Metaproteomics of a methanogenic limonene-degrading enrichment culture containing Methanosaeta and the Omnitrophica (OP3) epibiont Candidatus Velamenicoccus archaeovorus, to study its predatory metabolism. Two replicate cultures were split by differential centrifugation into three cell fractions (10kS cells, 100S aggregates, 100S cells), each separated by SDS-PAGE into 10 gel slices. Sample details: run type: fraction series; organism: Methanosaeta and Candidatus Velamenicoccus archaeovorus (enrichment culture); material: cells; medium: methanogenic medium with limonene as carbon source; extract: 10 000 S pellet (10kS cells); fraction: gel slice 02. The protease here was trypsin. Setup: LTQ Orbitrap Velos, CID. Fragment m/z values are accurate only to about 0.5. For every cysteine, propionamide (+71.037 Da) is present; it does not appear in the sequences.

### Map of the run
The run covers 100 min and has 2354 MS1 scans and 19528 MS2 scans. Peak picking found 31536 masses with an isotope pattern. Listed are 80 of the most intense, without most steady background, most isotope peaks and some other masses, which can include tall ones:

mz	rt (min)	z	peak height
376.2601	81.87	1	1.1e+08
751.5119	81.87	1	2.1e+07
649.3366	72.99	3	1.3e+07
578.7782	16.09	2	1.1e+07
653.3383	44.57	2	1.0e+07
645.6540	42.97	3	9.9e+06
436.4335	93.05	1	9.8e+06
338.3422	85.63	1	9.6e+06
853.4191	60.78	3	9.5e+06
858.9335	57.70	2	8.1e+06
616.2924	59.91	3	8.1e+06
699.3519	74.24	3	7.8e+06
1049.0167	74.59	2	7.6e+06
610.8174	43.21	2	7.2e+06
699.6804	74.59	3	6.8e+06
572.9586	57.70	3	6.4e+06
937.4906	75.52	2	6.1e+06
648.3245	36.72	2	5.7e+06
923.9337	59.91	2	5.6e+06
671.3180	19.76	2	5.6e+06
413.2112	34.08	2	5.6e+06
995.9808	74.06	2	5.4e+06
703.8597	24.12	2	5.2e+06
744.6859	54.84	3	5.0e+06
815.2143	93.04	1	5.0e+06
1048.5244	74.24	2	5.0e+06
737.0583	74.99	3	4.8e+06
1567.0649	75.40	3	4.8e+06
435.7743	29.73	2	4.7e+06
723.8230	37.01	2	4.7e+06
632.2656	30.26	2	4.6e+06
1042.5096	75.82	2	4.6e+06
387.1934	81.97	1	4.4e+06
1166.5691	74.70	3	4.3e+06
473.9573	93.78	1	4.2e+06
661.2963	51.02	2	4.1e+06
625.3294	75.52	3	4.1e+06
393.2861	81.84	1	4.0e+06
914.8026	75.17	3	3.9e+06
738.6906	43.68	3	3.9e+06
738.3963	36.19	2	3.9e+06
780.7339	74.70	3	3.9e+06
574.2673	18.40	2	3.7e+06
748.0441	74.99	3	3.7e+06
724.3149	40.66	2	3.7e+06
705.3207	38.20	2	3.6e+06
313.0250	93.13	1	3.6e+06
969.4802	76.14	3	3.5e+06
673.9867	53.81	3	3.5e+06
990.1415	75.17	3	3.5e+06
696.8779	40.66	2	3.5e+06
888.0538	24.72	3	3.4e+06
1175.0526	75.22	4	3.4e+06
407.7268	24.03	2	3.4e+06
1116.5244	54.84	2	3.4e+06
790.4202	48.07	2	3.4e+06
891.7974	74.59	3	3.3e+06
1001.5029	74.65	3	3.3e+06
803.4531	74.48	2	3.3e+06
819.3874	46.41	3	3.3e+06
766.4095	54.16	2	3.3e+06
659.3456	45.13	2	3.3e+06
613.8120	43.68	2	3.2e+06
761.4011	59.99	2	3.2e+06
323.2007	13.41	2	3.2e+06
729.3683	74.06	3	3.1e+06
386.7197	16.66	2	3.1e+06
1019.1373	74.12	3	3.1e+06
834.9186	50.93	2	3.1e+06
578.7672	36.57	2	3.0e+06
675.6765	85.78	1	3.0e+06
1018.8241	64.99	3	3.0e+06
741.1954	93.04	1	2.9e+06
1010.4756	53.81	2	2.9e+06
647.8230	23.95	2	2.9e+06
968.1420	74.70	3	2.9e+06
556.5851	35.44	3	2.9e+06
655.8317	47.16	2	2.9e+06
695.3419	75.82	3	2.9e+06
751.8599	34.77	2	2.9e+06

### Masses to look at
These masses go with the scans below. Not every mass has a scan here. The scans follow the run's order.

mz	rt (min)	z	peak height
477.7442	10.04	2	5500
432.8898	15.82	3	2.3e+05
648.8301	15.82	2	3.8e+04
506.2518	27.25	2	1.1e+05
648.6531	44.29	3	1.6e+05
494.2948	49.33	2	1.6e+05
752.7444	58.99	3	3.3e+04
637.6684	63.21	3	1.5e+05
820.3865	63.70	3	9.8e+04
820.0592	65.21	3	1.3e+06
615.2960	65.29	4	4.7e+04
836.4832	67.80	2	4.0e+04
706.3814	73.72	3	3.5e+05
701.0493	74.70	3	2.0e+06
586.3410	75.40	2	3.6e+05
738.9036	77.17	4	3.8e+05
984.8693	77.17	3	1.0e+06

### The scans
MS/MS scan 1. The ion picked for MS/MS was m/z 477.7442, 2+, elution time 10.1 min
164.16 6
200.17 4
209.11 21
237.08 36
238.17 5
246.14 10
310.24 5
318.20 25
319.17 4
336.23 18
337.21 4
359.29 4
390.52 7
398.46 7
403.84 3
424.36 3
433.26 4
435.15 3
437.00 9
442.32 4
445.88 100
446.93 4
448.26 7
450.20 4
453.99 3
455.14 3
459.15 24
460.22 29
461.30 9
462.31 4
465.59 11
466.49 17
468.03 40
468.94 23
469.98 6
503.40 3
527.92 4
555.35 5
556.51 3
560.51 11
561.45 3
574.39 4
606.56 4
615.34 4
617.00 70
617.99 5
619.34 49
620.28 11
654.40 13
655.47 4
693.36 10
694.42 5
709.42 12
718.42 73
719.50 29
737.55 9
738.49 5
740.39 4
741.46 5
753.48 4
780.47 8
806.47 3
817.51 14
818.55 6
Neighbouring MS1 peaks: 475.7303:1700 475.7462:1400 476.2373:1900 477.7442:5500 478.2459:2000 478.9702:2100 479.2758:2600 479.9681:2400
Plausible peptides:
1. HVVPM[+15.9949]EAR, strong
Fragment matches:
164.16 6 n/a
200.17 4 n/a
209.11 21 a2
237.08 36 b2
238.17 5 n/a
246.14 10 y2
310.24 5 y5²⁺
318.20 25 b3-H2O
319.17 4 n/a
336.23 18 b3
337.21 4 n/a
359.29 4 n/a
390.52 7 n/a
398.46 7 n/a
403.84 3 n/a
424.36 3 n/a
433.26 4 b4
435.15 3 n/a
437.00 9 n/a
442.32 4 n/a
445.88 100 n/a
446.93 4 n/a
448.26 7 n/a
450.20 4 n/a
453.99 3 n/a
455.14 3 n/a
459.15 24 n/a
460.22 29 n/a
461.30 9 n/a
462.31 4 n/a
465.59 11 n/a
466.49 17 n/a
468.03 40 n/a
468.94 23 n/a
469.98 6 n/a
503.40 3 n/a
527.92 4 n/a
555.35 5 n/a
556.51 3 n/a
560.51 11 n/a
561.45 3 n/a
574.39 4 n/a
606.56 4 n/a
615.34 4 n/a
617.00 70 n/a
617.99 5 n/a
619.34 49 y5
620.28 11 y5 isotope
654.40 13 n/a
655.47 4 n/a
693.36 10 n/a
694.42 5 n/a
709.42 12 b6
718.42 73 y6
719.50 29 y6 isotope
737.55 9 n/a
738.49 5 n/a
740.39 4 n/a
741.46 5 n/a
753.48 4 n/a
780.47 8 b7
806.47 3 n/a
817.51 14 y7
818.55 6 y7 isotope

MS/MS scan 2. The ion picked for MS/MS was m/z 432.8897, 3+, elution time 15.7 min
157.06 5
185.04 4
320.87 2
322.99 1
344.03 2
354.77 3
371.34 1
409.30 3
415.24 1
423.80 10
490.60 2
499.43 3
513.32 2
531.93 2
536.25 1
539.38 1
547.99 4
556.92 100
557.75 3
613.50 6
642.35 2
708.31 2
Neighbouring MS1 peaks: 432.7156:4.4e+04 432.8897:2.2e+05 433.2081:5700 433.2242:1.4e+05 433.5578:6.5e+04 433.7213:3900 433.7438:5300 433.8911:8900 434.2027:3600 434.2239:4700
Plausible peptides:
1. ALDQQVEGTHAK, very strong
Fragment matches:
157.06 5 a2
185.04 4 b2
320.87 2 n/a
322.99 1 n/a
344.03 2 n/a
354.77 3 n/a
371.34 1 n/a
409.30 3 y11³⁺
415.24 1 n/a
423.80 10 n/a
490.60 2 n/a
499.43 3 y9²⁺
513.32 2 y5
531.93 2 n/a
536.25 1 n/a
539.38 1 n/a
547.99 4 n/a
556.92 100 y10²⁺
557.75 3 n/a
613.50 6 y11²⁺
642.35 2 y6
708.31 2 n/a

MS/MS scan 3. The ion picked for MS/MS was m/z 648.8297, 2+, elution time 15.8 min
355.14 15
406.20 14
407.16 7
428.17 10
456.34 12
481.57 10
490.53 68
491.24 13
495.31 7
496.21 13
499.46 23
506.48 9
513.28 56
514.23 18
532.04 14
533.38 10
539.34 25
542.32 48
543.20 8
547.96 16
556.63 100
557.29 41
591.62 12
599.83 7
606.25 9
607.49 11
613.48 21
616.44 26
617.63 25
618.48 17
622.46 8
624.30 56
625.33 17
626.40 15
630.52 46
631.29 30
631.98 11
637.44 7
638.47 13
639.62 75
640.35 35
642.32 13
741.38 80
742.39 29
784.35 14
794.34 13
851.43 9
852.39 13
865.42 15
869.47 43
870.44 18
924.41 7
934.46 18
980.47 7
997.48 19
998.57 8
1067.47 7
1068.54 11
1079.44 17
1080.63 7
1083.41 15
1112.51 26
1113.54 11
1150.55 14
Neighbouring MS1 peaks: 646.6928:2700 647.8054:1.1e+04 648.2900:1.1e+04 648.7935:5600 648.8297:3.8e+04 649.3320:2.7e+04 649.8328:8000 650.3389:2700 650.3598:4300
Same neutral mass as scan 2, at another charge and at about the same time. The peaks in common include scan 2's y5, y6, y9²⁺, y10²⁺ and y11²⁺.
Plausible peptides:
1. ALDQQVEGTHAK, very strong
Fragment matches:
355.14 15 y3
406.20 14 n/a
407.16 7 n/a
428.17 10 b4
456.34 12 y4
481.57 10 n/a
490.53 68 n/a
491.24 13 n/a
495.31 7 y5-H2O
496.21 13 y5-NH3
499.46 23 y9²⁺
506.48 9 n/a
513.28 56 y5
514.23 18 y5 isotope
532.04 14 n/a
533.38 10 n/a
539.34 25 n/a
542.32 48 n/a
543.20 8 n/a
547.96 16 n/a
556.63 100 y10²⁺
557.29 41 n/a
591.62 12 n/a
599.83 7 n/a
606.25 9 n/a
607.49 11 n/a
613.48 21 y11²⁺
616.44 26 n/a
617.63 25 n/a
618.48 17 n/a
622.46 8 n/a
624.30 56 n/a
625.33 17 n/a
626.40 15 n/a
630.52 46 n/a
631.29 30 n/a
631.98 11 n/a
637.44 7 b6-H2O
638.47 13 n/a
639.62 75 p-H2O²⁺
640.35 35 n/a
642.32 13 y6
741.38 80 y7
742.39 29 y7 isotope
784.35 14 b7
794.34 13 n/a
851.43 9 y8-H2O
852.39 13 y8-NH3
865.42 15 n/a
869.47 43 y8
870.44 18 y8 isotope
924.41 7 b9-H2O
934.46 18 n/a
980.47 7 y9-NH3
997.48 19 y9
998.57 8 y9 isotope
1067.47 7 n/a
1068.54 11 n/a
1079.44 17 b10
1080.63 7 b10 isotope
1083.41 15 n/a
1112.51 26 y10
1113.54 11 y10 isotope
1150.55 14 b11

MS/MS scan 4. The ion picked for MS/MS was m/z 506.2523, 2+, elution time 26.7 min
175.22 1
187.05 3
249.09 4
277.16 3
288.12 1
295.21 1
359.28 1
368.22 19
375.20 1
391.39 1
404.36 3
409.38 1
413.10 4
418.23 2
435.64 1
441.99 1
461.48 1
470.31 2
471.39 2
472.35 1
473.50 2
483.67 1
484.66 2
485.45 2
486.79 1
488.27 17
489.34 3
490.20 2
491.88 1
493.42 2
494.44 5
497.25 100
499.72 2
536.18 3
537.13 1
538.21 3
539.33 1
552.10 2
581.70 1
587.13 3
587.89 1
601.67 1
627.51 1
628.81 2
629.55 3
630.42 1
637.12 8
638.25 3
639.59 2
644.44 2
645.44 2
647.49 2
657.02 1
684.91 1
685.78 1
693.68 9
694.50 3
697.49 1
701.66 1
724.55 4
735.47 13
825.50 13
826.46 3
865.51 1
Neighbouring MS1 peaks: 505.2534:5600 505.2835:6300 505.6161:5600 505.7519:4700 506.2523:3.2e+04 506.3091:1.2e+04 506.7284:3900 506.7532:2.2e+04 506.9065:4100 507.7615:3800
Plausible peptides:
1. GETSDYVLK, moderate
Fragment matches:
175.22 1 n/a
187.05 3 b2
249.09 4 n/a
277.16 3 n/a
288.12 1 n/a
295.21 1 n/a
359.28 1 n/a
368.22 19 n/a
375.20 1 n/a
391.39 1 n/a
404.36 3 n/a
409.38 1 n/a
413.10 4 n/a
418.23 2 n/a
435.64 1 n/a
441.99 1 n/a
461.48 1 n/a
470.31 2 n/a
471.39 2 n/a
472.35 1 n/a
473.50 2 n/a
483.67 1 n/a
484.66 2 n/a
485.45 2 n/a
486.79 1 n/a
488.27 17 n/a
489.34 3 n/a
490.20 2 n/a
491.88 1 n/a
493.42 2 n/a
494.44 5 n/a
497.25 100 p-H2O²⁺
499.72 2 n/a
536.18 3 n/a
537.13 1 n/a
538.21 3 n/a
539.33 1 n/a
552.10 2 n/a
581.70 1 n/a
587.13 3 n/a
587.89 1 n/a
601.67 1 n/a
627.51 1 n/a
628.81 2 n/a
629.55 3 n/a
630.42 1 n/a
637.12 8 n/a
638.25 3 n/a
639.59 2 n/a
644.44 2 n/a
645.44 2 n/a
647.49 2 n/a
657.02 1 n/a
684.91 1 n/a
685.78 1 n/a
693.68 9 n/a
694.50 3 n/a
697.49 1 n/a
701.66 1 n/a
724.55 4 y6
735.47 13 n/a
825.50 13 y7
826.46 3 y7 isotope
865.51 1 n/a

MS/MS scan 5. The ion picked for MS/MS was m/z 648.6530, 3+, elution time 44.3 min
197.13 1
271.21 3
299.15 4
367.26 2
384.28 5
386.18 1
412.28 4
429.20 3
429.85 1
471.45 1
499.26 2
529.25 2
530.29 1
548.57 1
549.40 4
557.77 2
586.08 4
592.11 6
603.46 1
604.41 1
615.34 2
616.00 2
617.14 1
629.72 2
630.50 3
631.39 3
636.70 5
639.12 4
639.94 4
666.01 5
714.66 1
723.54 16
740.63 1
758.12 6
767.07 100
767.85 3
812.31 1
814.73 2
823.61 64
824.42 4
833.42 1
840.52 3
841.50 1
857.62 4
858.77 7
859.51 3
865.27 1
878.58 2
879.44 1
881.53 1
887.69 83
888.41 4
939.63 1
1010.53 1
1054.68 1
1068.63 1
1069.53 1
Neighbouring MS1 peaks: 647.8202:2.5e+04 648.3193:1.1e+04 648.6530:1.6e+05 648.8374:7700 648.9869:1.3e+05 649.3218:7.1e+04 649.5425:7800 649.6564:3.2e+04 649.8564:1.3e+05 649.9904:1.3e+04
Plausible peptides:
1. GIGAISDTDEQPIFTHSR, very strong
Fragment matches:
197.13 1 n/a
271.21 3 a4
299.15 4 b4
367.26 2 n/a
384.28 5 a5
386.18 1 n/a
412.28 4 b5
429.20 3 y7²⁺
429.85 1 n/a
471.45 1 n/a
499.26 2 n/a
529.25 2 n/a
530.29 1 n/a
548.57 1 n/a
549.40 4 n/a
557.77 2 n/a
586.08 4 n/a
592.11 6 y16³⁺
603.46 1 n/a
604.41 1 n/a
615.34 2 y10²⁺
616.00 2 n/a
617.14 1 n/a
629.72 2 n/a
630.50 3 n/a
631.39 3 n/a
636.70 5 n/a
639.12 4 n/a
639.94 4 n/a
666.01 5 y11²⁺
714.66 1 n/a
723.54 16 y12²⁺
740.63 1 n/a
758.12 6 n/a
767.07 100 y13²⁺
767.85 3 n/a
812.31 1 n/a
814.73 2 n/a
823.61 64 y14²⁺
824.42 4 n/a
833.42 1 n/a
840.52 3 y7-NH3
841.50 1 y7-NH3 isotope
857.62 4 y7
858.77 7 n/a
859.51 3 n/a
865.27 1 n/a
878.58 2 n/a
879.44 1 n/a
881.53 1 n/a
887.69 83 y16²⁺
888.41 4 n/a
939.63 1 n/a
1010.53 1 n/a
1054.68 1 n/a
1068.63 1 n/a
1069.53 1 n/a

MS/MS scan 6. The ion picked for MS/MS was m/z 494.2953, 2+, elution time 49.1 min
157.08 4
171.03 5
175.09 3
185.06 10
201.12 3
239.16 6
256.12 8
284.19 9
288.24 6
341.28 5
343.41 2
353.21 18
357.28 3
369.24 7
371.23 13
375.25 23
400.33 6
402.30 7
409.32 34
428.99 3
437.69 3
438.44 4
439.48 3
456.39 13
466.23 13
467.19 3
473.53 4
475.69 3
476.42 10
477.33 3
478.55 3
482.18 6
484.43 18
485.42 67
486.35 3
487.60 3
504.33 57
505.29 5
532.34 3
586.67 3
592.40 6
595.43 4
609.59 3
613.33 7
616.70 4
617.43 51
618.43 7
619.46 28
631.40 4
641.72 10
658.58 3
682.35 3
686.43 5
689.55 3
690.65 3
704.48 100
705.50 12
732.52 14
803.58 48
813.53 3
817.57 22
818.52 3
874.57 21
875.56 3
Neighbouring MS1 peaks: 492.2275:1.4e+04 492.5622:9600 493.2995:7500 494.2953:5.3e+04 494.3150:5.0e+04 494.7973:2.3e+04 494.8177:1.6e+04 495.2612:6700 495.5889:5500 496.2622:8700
Plausible peptides:
1. LGLSLESIR, very strong
Fragment matches:
157.08 4 n/a
171.03 5 n/a
175.09 3 y1
185.06 10 n/a
201.12 3 n/a
239.16 6 n/a
256.12 8 n/a
284.19 9 b3
288.24 6 y2
341.28 5 n/a
343.41 2 n/a
353.21 18 n/a
357.28 3 y3-H2O
369.24 7 n/a
371.23 13 b4
375.25 23 y3
400.33 6 n/a
402.30 7 n/a
409.32 34 y7²⁺
428.99 3 n/a
437.69 3 n/a
438.44 4 n/a
439.48 3 n/a
456.39 13 a5
466.23 13 n/a
467.19 3 n/a
473.53 4 n/a
475.69 3 n/a
476.42 10 n/a
477.33 3 n/a
478.55 3 n/a
482.18 6 n/a
484.43 18 b5
485.42 67 p-H2O²⁺
486.35 3 n/a
487.60 3 n/a
504.33 57 y4
505.29 5 y4 isotope
532.34 3 n/a
586.67 3 n/a
592.40 6 n/a
595.43 4 b6-H2O
609.59 3 n/a
613.33 7 b6
616.70 4 n/a
617.43 51 y5
618.43 7 y5 isotope
619.46 28 n/a
631.40 4 n/a
641.72 10 n/a
658.58 3 n/a
682.35 3 b7-H2O
686.43 5 y6-H2O
689.55 3 n/a
690.65 3 n/a
704.48 100 y6
705.50 12 y6 isotope
732.52 14 n/a
803.58 48 n/a
813.53 3 b8
817.57 22 y7
818.52 3 y7 isotope
874.57 21 y8
875.56 3 y8 isotope

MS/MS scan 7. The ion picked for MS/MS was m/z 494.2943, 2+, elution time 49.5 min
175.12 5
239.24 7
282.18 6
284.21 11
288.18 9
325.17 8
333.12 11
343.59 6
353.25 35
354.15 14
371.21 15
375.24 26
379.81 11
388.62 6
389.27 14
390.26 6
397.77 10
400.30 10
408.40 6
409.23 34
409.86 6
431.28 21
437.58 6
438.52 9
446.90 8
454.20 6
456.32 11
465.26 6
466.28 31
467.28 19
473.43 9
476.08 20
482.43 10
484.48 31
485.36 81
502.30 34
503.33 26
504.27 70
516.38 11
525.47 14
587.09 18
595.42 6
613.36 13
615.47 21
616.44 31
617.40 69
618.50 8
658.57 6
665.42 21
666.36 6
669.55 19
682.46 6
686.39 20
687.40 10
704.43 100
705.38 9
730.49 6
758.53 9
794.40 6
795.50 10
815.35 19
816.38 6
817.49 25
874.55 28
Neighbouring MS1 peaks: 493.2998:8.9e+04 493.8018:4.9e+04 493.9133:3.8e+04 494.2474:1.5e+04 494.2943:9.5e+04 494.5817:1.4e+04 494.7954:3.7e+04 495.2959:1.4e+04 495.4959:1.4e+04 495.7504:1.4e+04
The same precursor as scan 6 and at about the same time. Recurring here: that scan's y2, y3, y4, y5, y6, y7, y7²⁺ and y8.
Plausible peptides:
1. LGLSLESIR, very strong
Fragment matches:
175.12 5 y1
239.24 7 n/a
282.18 6 n/a
284.21 11 b3
288.18 9 y2
325.17 8 n/a
333.12 11 n/a
343.59 6 n/a
353.25 35 n/a
354.15 14 n/a
371.21 15 b4
375.24 26 y3
379.81 11 n/a
388.62 6 n/a
389.27 14 n/a
390.26 6 n/a
397.77 10 n/a
400.30 10 n/a
408.40 6 n/a
409.23 34 y7²⁺
409.86 6 n/a
431.28 21 n/a
437.58 6 n/a
438.52 9 n/a
446.90 8 n/a
454.20 6 n/a
456.32 11 a5
465.26 6 n/a
466.28 31 b5-H2O
467.28 19 n/a
473.43 9 n/a
476.08 20 n/a
482.43 10 n/a
484.48 31 b5
485.36 81 p-H2O²⁺
502.30 34 n/a
503.33 26 n/a
504.27 70 y4
516.38 11 n/a
525.47 14 n/a
587.09 18 n/a
595.42 6 b6-H2O
613.36 13 b6
615.47 21 n/a
616.44 31 n/a
617.40 69 y5
618.50 8 y5 isotope
658.57 6 n/a
665.42 21 n/a
666.36 6 n/a
669.55 19 n/a
682.46 6 b7-H2O
686.39 20 y6-H2O
687.40 10 n/a
704.43 100 y6
705.38 9 y6 isotope
730.49 6 n/a
758.53 9 n/a
794.40 6 n/a
795.50 10 b8-H2O
815.35 19 n/a
816.38 6 n/a
817.49 25 y7
874.55 28 y8

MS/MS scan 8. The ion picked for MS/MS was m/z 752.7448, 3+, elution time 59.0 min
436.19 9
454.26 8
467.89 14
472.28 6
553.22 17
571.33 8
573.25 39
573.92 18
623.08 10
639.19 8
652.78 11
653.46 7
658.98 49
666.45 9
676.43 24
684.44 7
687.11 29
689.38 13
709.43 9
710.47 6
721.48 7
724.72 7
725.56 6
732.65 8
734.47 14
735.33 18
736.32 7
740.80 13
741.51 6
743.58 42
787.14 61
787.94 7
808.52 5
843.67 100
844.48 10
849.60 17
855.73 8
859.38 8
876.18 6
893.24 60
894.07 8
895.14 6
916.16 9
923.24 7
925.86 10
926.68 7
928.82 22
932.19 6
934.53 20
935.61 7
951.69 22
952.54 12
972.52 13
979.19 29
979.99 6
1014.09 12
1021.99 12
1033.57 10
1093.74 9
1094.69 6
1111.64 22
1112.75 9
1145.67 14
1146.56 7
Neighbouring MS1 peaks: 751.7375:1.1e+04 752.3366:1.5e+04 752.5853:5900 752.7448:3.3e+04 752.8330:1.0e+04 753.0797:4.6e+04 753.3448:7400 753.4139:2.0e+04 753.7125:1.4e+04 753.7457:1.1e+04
Plausible peptides:
1. EGLTAVISLKVPNPQFEGQTK, very strong
Fragment matches:
436.19 9 n/a
454.26 8 b5-H2O
467.89 14 y8²⁺
472.28 6 b5
553.22 17 n/a
571.33 8 b6
573.25 39 y10²⁺
573.92 18 n/a
623.08 10 y11²⁺
639.19 8 n/a
652.78 11 n/a
653.46 7 n/a
658.98 49 n/a
666.45 9 b7-H2O
676.43 24 n/a
684.44 7 b7
687.11 29 y12²⁺
689.38 13 n/a
709.43 9 y6
710.47 6 n/a
721.48 7 n/a
724.72 7 n/a
725.56 6 n/a
732.65 8 n/a
734.47 14 n/a
735.33 18 n/a
736.32 7 n/a
740.80 13 n/a
741.51 6 n/a
743.58 42 y13²⁺
787.14 61 y14²⁺
787.94 7 n/a
808.52 5 n/a
843.67 100 y15²⁺
844.48 10 n/a
849.60 17 n/a
855.73 8 n/a
859.38 8 n/a
876.18 6 n/a
893.24 60 y16²⁺
894.07 8 n/a
895.14 6 n/a
916.16 9 n/a
923.24 7 n/a
925.86 10 n/a
926.68 7 n/a
928.82 22 y17²⁺
932.19 6 n/a
934.53 20 y8
935.61 7 y8 isotope
951.69 22 n/a
952.54 12 n/a
972.52 13 n/a
979.19 29 y18²⁺
979.99 6 n/a
1014.09 12 n/a
1021.99 12 n/a
1033.57 10 n/a
1093.74 9 b11-H2O
1094.69 6 b11-H2O isotope
1111.64 22 b11
1112.75 9 b11 isotope
1145.67 14 y10
1146.56 7 y10 isotope

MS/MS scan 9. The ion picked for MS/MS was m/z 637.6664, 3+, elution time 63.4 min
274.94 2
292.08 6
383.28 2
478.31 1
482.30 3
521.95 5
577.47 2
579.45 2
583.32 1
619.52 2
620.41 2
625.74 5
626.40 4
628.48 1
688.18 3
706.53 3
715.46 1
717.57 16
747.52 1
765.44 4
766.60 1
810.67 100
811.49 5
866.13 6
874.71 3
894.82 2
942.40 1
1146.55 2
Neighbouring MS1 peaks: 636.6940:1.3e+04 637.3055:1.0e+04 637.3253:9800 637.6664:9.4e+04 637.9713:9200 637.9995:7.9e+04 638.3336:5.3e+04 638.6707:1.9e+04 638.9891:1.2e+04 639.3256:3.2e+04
Plausible peptides:
1. YQWYIDLGINKDNLR, strong
Fragment matches:
274.94 2 n/a
292.08 6 b2
383.28 2 n/a
478.31 1 n/a
482.30 3 n/a
521.95 5 y9²⁺
577.47 2 n/a
579.45 2 y10²⁺
583.32 1 n/a
619.52 2 n/a
620.41 2 n/a
625.74 5 n/a
626.40 4 n/a
628.48 1 n/a
688.18 3 n/a
706.53 3 n/a
715.46 1 n/a
717.57 16 y12²⁺
747.52 1 n/a
765.44 4 n/a
766.60 1 n/a
810.67 100 y13²⁺
811.49 5 n/a
866.13 6 n/a
874.71 3 y14²⁺
894.82 2 n/a
942.40 1 n/a
1146.55 2 n/a

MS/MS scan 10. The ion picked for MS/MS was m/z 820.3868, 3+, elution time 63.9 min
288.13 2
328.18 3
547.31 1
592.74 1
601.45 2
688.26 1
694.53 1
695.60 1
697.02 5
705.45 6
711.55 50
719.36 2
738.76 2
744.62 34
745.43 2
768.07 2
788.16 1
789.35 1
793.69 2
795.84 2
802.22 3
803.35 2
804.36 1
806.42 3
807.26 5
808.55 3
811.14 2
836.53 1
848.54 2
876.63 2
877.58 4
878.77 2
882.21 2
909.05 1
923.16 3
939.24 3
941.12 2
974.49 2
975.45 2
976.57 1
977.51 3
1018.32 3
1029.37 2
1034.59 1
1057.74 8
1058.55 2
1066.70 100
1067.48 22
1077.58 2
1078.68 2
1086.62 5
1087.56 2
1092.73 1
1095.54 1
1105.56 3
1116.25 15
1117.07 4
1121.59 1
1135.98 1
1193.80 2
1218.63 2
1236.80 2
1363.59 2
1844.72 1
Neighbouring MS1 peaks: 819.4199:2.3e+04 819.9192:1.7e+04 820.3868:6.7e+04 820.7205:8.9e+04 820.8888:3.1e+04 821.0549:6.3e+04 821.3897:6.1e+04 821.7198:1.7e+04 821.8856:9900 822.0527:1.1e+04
Plausible peptides:
1. VEVPSANIDFWN[+0.9840]HISSDGSDIR, moderate
Fragment matches:
288.13 2 n/a
328.18 3 b3
547.31 1 n/a
592.74 1 n/a
601.45 2 y11²⁺
688.26 1 n/a
694.53 1 n/a
695.60 1 n/a
697.02 5 n/a
705.45 6 n/a
711.55 50 y19³⁺
719.36 2 n/a
738.76 2 n/a
744.62 34 y20³⁺
745.43 2 n/a
768.07 2 y13²⁺
788.16 1 n/a
789.35 1 n/a
793.69 2 n/a
795.84 2 n/a
802.22 3 n/a
803.35 2 n/a
804.36 1 n/a
806.42 3 n/a
807.26 5 n/a
808.55 3 n/a
811.14 2 n/a
836.53 1 n/a
848.54 2 n/a
876.63 2 n/a
877.58 4 n/a
878.77 2 n/a
882.21 2 n/a
909.05 1 n/a
923.16 3 n/a
939.24 3 y16²⁺
941.12 2 n/a
974.49 2 n/a
975.45 2 n/a
976.57 1 n/a
977.51 3 n/a
1018.32 3 y18²⁺
1029.37 2 n/a
1034.59 1 n/a
1057.74 8 y19-H2O²⁺
1058.55 2 n/a
1066.70 100 y19²⁺
1067.48 22 n/a
1077.58 2 b20-H2O²⁺
1078.68 2 n/a
1086.62 5 n/a
1087.56 2 n/a
1092.73 1 n/a
1095.54 1 n/a
1105.56 3 n/a
1116.25 15 y20²⁺
1117.07 4 n/a
1121.59 1 n/a
1135.98 1 n/a
1193.80 2 n/a
1218.63 2 n/a
1236.80 2 n/a
1363.59 2 n/a
1844.72 1 n/a

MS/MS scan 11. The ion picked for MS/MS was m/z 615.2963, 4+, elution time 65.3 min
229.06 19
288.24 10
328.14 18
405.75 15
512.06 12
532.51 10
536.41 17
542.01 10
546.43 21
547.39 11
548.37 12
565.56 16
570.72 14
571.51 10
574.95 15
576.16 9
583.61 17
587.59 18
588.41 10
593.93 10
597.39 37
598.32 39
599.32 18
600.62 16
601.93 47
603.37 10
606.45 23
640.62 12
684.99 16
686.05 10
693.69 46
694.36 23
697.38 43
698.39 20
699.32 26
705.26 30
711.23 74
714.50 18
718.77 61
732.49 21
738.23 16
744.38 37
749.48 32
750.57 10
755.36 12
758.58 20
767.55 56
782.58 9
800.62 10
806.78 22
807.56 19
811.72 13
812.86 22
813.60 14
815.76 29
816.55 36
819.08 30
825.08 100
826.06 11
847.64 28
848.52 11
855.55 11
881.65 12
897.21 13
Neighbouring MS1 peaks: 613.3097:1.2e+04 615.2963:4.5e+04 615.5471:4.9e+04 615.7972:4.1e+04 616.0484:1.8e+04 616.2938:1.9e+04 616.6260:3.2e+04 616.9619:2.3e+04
Plausible peptides:
1. VEVPSANIDFWNHISSDGSDIR, very strong
Fragment matches:
229.06 19 b2
288.24 10 y2
328.14 18 b3
405.75 15 n/a
512.06 12 n/a
532.51 10 n/a
536.41 17 n/a
542.01 10 n/a
546.43 21 n/a
547.39 11 n/a
548.37 12 n/a
565.56 16 n/a
570.72 14 n/a
571.51 10 n/a
574.95 15 n/a
576.16 9 n/a
583.61 17 n/a
587.59 18 n/a
588.41 10 n/a
593.93 10 n/a
597.39 37 n/a
598.32 39 n/a
599.32 18 n/a
600.62 16 n/a
601.93 47 n/a
603.37 10 n/a
606.45 23 n/a
640.62 12 n/a
684.99 16 n/a
686.05 10 n/a
693.69 46 y12²⁺
694.36 23 n/a
697.38 43 b7
698.39 20 b7 isotope
699.32 26 n/a
705.26 30 n/a
711.23 74 y19³⁺
714.50 18 n/a
718.77 61 n/a
732.49 21 n/a
738.23 16 n/a
744.38 37 y20³⁺
749.48 32 y7
750.57 10 y7 isotope
755.36 12 b13²⁺
758.58 20 n/a
767.55 56 y13²⁺
782.58 9 n/a
800.62 10 n/a
806.78 22 n/a
807.56 19 n/a
811.72 13 n/a
812.86 22 n/a
813.60 14 n/a
815.76 29 n/a
816.55 36 n/a
819.08 30 n/a
825.08 100 y14²⁺
826.06 11 n/a
847.64 28 n/a
848.52 11 n/a
855.55 11 b15²⁺
881.65 12 y15²⁺
897.21 13 n/a

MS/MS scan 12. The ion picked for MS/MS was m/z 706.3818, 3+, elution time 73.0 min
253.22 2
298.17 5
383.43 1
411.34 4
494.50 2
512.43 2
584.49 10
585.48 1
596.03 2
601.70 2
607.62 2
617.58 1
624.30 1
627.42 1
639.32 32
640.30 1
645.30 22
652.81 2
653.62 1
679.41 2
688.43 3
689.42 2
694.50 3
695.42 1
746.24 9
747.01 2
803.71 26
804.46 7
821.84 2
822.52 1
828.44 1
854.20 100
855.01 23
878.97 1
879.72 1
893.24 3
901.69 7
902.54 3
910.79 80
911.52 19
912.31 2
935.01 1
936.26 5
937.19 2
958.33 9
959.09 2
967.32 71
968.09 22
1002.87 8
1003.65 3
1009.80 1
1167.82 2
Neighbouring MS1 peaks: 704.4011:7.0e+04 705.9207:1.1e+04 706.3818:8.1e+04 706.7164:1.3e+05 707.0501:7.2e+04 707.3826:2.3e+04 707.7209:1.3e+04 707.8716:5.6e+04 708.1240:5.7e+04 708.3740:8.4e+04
Plausible peptides:
1. LAILTDADAVM[+15.9949]IYHLINSK, very strong
Fragment matches:
253.22 2 n/a
298.17 5 b3
383.43 1 n/a
411.34 4 b4
494.50 2 n/a
512.43 2 n/a
584.49 10 n/a
585.48 1 n/a
596.03 2 n/a
601.70 2 n/a
607.62 2 n/a
617.58 1 n/a
624.30 1 n/a
627.42 1 n/a
639.32 32 y17-H2O³⁺
640.30 1 n/a
645.30 22 y17³⁺
652.81 2 n/a
653.62 1 n/a
679.41 2 n/a
688.43 3 n/a
689.42 2 n/a
694.50 3 y6-NH3
695.42 1 y6-NH3 isotope
746.24 9 y13²⁺
747.01 2 n/a
803.71 26 y14²⁺
804.46 7 n/a
821.84 2 n/a
822.52 1 n/a
828.44 1 n/a
854.20 100 y15²⁺
855.01 23 n/a
878.97 1 n/a
879.72 1 n/a
893.24 3 n/a
901.69 7 y16-H2O²⁺
902.54 3 n/a
910.79 80 y16²⁺
911.52 19 n/a
912.31 2 n/a
935.01 1 n/a
936.26 5 n/a
937.19 2 n/a
958.33 9 y17-H2O²⁺ or y17-NH3²⁺
959.09 2 n/a
967.32 71 y17²⁺
968.09 22 n/a
1002.87 8 y18²⁺
1003.65 3 n/a
1009.80 1 n/a
1167.82 2 n/a

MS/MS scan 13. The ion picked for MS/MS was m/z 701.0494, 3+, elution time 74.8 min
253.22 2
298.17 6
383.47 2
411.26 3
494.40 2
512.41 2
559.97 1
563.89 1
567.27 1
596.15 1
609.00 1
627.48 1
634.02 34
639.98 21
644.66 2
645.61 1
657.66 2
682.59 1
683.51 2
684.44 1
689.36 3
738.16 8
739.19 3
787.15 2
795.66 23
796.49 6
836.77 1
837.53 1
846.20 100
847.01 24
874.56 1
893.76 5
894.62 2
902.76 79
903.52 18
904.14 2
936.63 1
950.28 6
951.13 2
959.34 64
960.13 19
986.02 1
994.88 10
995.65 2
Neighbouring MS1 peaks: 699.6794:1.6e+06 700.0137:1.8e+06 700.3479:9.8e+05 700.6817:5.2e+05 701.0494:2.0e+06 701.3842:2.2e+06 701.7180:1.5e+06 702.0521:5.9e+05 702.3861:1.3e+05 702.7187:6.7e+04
Against scan 12, the neutral mass is about 16.00 Da lighter. Shared peaks include that scan's b3 and b4. Shifted by that mass, divided by the ion's charge: scan 12's y13²⁺ to 738.16, y14²⁺ to 795.66, y15²⁺ to 846.20, y16²⁺ to 902.76, y17²⁺ to 959.34.
Plausible peptides:
1. LAILTDADAVMIYHLINSK, very strong
Fragment matches:
253.22 2 n/a
298.17 6 b3
383.47 2 n/a
411.26 3 b4
494.40 2 n/a
512.41 2 n/a
559.97 1 n/a
563.89 1 n/a
567.27 1 n/a
596.15 1 n/a
609.00 1 n/a
627.48 1 n/a
634.02 34 n/a
639.98 21 y17³⁺
644.66 2 y11²⁺
645.61 1 n/a
657.66 2 n/a
682.59 1 n/a
683.51 2 n/a
684.44 1 n/a
689.36 3 n/a
738.16 8 y13²⁺
739.19 3 n/a
787.15 2 n/a
795.66 23 y14²⁺
796.49 6 n/a
836.77 1 n/a
837.53 1 n/a
846.20 100 y15²⁺
847.01 24 n/a
874.56 1 n/a
893.76 5 n/a
894.62 2 n/a
902.76 79 y16²⁺
903.52 18 n/a
904.14 2 n/a
936.63 1 n/a
950.28 6 n/a
951.13 2 n/a
959.34 64 y17²⁺
960.13 19 n/a
986.02 1 n/a
994.88 10 y18²⁺
995.65 2 n/a

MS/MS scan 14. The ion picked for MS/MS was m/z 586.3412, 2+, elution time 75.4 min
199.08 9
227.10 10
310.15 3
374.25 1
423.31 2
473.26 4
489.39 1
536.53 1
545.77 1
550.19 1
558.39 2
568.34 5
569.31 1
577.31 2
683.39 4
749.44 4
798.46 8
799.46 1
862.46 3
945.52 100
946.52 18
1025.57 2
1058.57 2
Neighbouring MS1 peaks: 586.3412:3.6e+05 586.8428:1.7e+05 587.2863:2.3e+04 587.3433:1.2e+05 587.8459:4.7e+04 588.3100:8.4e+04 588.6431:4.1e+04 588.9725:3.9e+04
Plausible peptides:
1. LIFDFLLYK, very strong
Fragment matches:
199.08 9 a2
227.10 10 b2
310.15 3 y2
374.25 1 b3
423.31 2 y3
473.26 4 y7²⁺
489.39 1 n/a
536.53 1 n/a
545.77 1 n/a
550.19 1 n/a
558.39 2 n/a
568.34 5 n/a
569.31 1 n/a
577.31 2 p-H2O²⁺
683.39 4 y5
749.44 4 b6
798.46 8 y6
799.46 1 y6 isotope
862.46 3 b7
945.52 100 y7
946.52 18 y7 isotope
1025.57 2 b8
1058.57 2 n/a

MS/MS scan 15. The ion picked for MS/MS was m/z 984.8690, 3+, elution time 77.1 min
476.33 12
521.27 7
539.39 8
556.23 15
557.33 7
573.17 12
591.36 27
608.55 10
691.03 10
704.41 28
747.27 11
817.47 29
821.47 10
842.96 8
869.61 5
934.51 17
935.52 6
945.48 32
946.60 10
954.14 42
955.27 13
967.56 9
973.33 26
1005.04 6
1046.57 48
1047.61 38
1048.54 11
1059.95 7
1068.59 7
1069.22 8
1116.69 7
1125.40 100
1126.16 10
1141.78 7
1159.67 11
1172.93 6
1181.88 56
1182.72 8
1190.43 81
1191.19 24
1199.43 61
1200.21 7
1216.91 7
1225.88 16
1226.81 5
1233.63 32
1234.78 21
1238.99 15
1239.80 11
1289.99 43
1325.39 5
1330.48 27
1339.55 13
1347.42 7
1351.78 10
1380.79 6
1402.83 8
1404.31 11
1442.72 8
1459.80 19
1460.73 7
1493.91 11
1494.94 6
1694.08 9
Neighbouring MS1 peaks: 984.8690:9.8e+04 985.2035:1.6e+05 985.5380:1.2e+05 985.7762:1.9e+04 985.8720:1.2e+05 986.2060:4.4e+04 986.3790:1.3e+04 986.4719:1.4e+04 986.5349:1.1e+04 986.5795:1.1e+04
Plausible peptides:
1. LGANEAPPAIISVFLGDQLTQILDTVEK, very strong
Fragment matches:
476.33 12 y4
521.27 7 n/a
539.39 8 n/a
556.23 15 b6
557.33 7 b6 isotope
573.17 12 n/a
591.36 27 y5
608.55 10 n/a
691.03 10 b14²⁺
704.41 28 y6
747.27 11 b15²⁺
817.47 29 y7
821.47 10 b9
842.96 8 n/a
869.61 5 n/a
934.51 17 b10
935.52 6 b10 isotope
945.48 32 y8
946.60 10 y8 isotope
954.14 42 b19²⁺
955.27 13 n/a
967.56 9 n/a
973.33 26 n/a
1005.04 6 b20²⁺
1046.57 48 y9
1047.61 38 n/a
1048.54 11 n/a
1059.95 7 n/a
1068.59 7 b21²⁺
1069.22 8 n/a
1116.69 7 n/a
1125.40 100 b22²⁺
1126.16 10 n/a
1141.78 7 n/a
1159.67 11 y10
1172.93 6 n/a
1181.88 56 b23²⁺
1182.72 8 n/a
1190.43 81 n/a
1191.19 24 n/a
1199.43 61 y22²⁺
1200.21 7 n/a
1216.91 7 n/a
1225.88 16 y23-H2O²⁺
1226.81 5 n/a
1233.63 32 b13
1234.78 21 n/a
1238.99 15 b24²⁺
1239.80 11 n/a
1289.99 43 b25²⁺
1325.39 5 n/a
1330.48 27 b26-H2O²⁺
1339.55 13 b26²⁺
1347.42 7 y25-H2O²⁺
1351.78 10 n/a
1380.79 6 b14
1402.83 8 y12
1404.31 11 n/a
1442.72 8 y13-NH3
1459.80 19 y13
1460.73 7 y13 isotope
1493.91 11 b15
1494.94 6 b15 isotope
1694.08 9 n/a

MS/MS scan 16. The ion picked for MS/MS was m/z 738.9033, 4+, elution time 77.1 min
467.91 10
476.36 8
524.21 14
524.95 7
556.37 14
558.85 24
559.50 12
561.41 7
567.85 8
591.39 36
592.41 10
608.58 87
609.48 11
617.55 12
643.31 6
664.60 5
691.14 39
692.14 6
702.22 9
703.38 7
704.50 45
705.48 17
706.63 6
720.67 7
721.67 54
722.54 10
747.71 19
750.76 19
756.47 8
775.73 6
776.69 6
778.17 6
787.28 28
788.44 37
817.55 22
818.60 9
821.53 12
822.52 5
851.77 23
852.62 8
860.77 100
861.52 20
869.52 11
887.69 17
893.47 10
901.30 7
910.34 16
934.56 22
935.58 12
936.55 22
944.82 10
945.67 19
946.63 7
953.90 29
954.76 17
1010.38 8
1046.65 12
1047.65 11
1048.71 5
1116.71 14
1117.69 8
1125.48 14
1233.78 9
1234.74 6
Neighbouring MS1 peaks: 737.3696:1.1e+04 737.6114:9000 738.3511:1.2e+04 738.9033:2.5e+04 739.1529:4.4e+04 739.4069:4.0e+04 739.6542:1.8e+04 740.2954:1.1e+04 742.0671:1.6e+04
Same neutral mass as scan 15, in a different charge state and at about the same time. Recurring here: scan 15's b15²⁺, b22²⁺, y4, y5, y6, y7, y8 and y9.
Plausible peptides:
1. LGANEAPPAIISVFLGDQLTQILDTVEK, very strong
Fragment matches:
467.91 10 n/a
476.36 8 y4
524.21 14 n/a
524.95 7 n/a
556.37 14 b6
558.85 24 n/a
559.50 12 n/a
561.41 7 n/a
567.85 8 n/a
591.39 36 y5
592.41 10 y5 isotope
608.58 87 n/a
609.48 11 n/a
617.55 12 n/a
643.31 6 n/a
664.60 5 n/a
691.14 39 b14²⁺
692.14 6 n/a
702.22 9 n/a
703.38 7 n/a
704.50 45 y6
705.48 17 y6 isotope
706.63 6 n/a
720.67 7 n/a
721.67 54 n/a
722.54 10 n/a
747.71 19 b15²⁺
750.76 19 n/a
756.47 8 n/a
775.73 6 n/a
776.69 6 n/a
778.17 6 y14-H2O²⁺
787.28 28 y14²⁺
788.44 37 n/a
817.55 22 y7
818.60 9 y7 isotope
821.53 12 b9
822.52 5 b9 isotope
851.77 23 n/a
852.62 8 n/a
860.77 100 y15²⁺
861.52 20 n/a
869.52 11 n/a
887.69 17 n/a
893.47 10 n/a
901.30 7 n/a
910.34 16 y16²⁺
934.56 22 b10
935.58 12 b10 isotope
936.55 22 n/a
944.82 10 n/a
945.67 19 y8
946.63 7 y8 isotope
953.90 29 y17²⁺ or b19²⁺
954.76 17 n/a
1010.38 8 y18²⁺
1046.65 12 y9
1047.65 11 n/a
1048.71 5 n/a
1116.71 14 n/a
1117.69 8 n/a
1125.48 14 b22²⁺
1233.78 9 b13
1234.74 6 n/a

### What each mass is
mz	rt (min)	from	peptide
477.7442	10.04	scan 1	HVVPM[+15.9949]EAR
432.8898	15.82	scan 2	ALDQQVEGTHAK
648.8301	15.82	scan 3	ALDQQVEGTHAK
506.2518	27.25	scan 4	GETSDYVLK (uncertain)
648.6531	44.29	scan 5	GIGAISDTDEQPIFTHSR
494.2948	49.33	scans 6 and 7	LGLSLESIR
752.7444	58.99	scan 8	EGLTAVISLKVPNPQFEGQTK
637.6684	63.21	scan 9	YQWYIDLGINKDNLR
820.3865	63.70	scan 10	VEVPSANIDFWN[+0.9840]HISSDGSDIR (uncertain)
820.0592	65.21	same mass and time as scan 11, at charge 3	VEVPSANIDFWNHISSDGSDIR
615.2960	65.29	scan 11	VEVPSANIDFWNHISSDGSDIR
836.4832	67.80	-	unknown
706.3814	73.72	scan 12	LAILTDADAVM[+15.9949]IYHLINSK
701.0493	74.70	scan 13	LAILTDADAVMIYHLINSK
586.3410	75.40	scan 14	LIFDFLLYK
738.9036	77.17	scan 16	LGANEAPPAIISVFLGDQLTQILDTVEK
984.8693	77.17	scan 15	LGANEAPPAIISVFLGDQLTQILDTVEK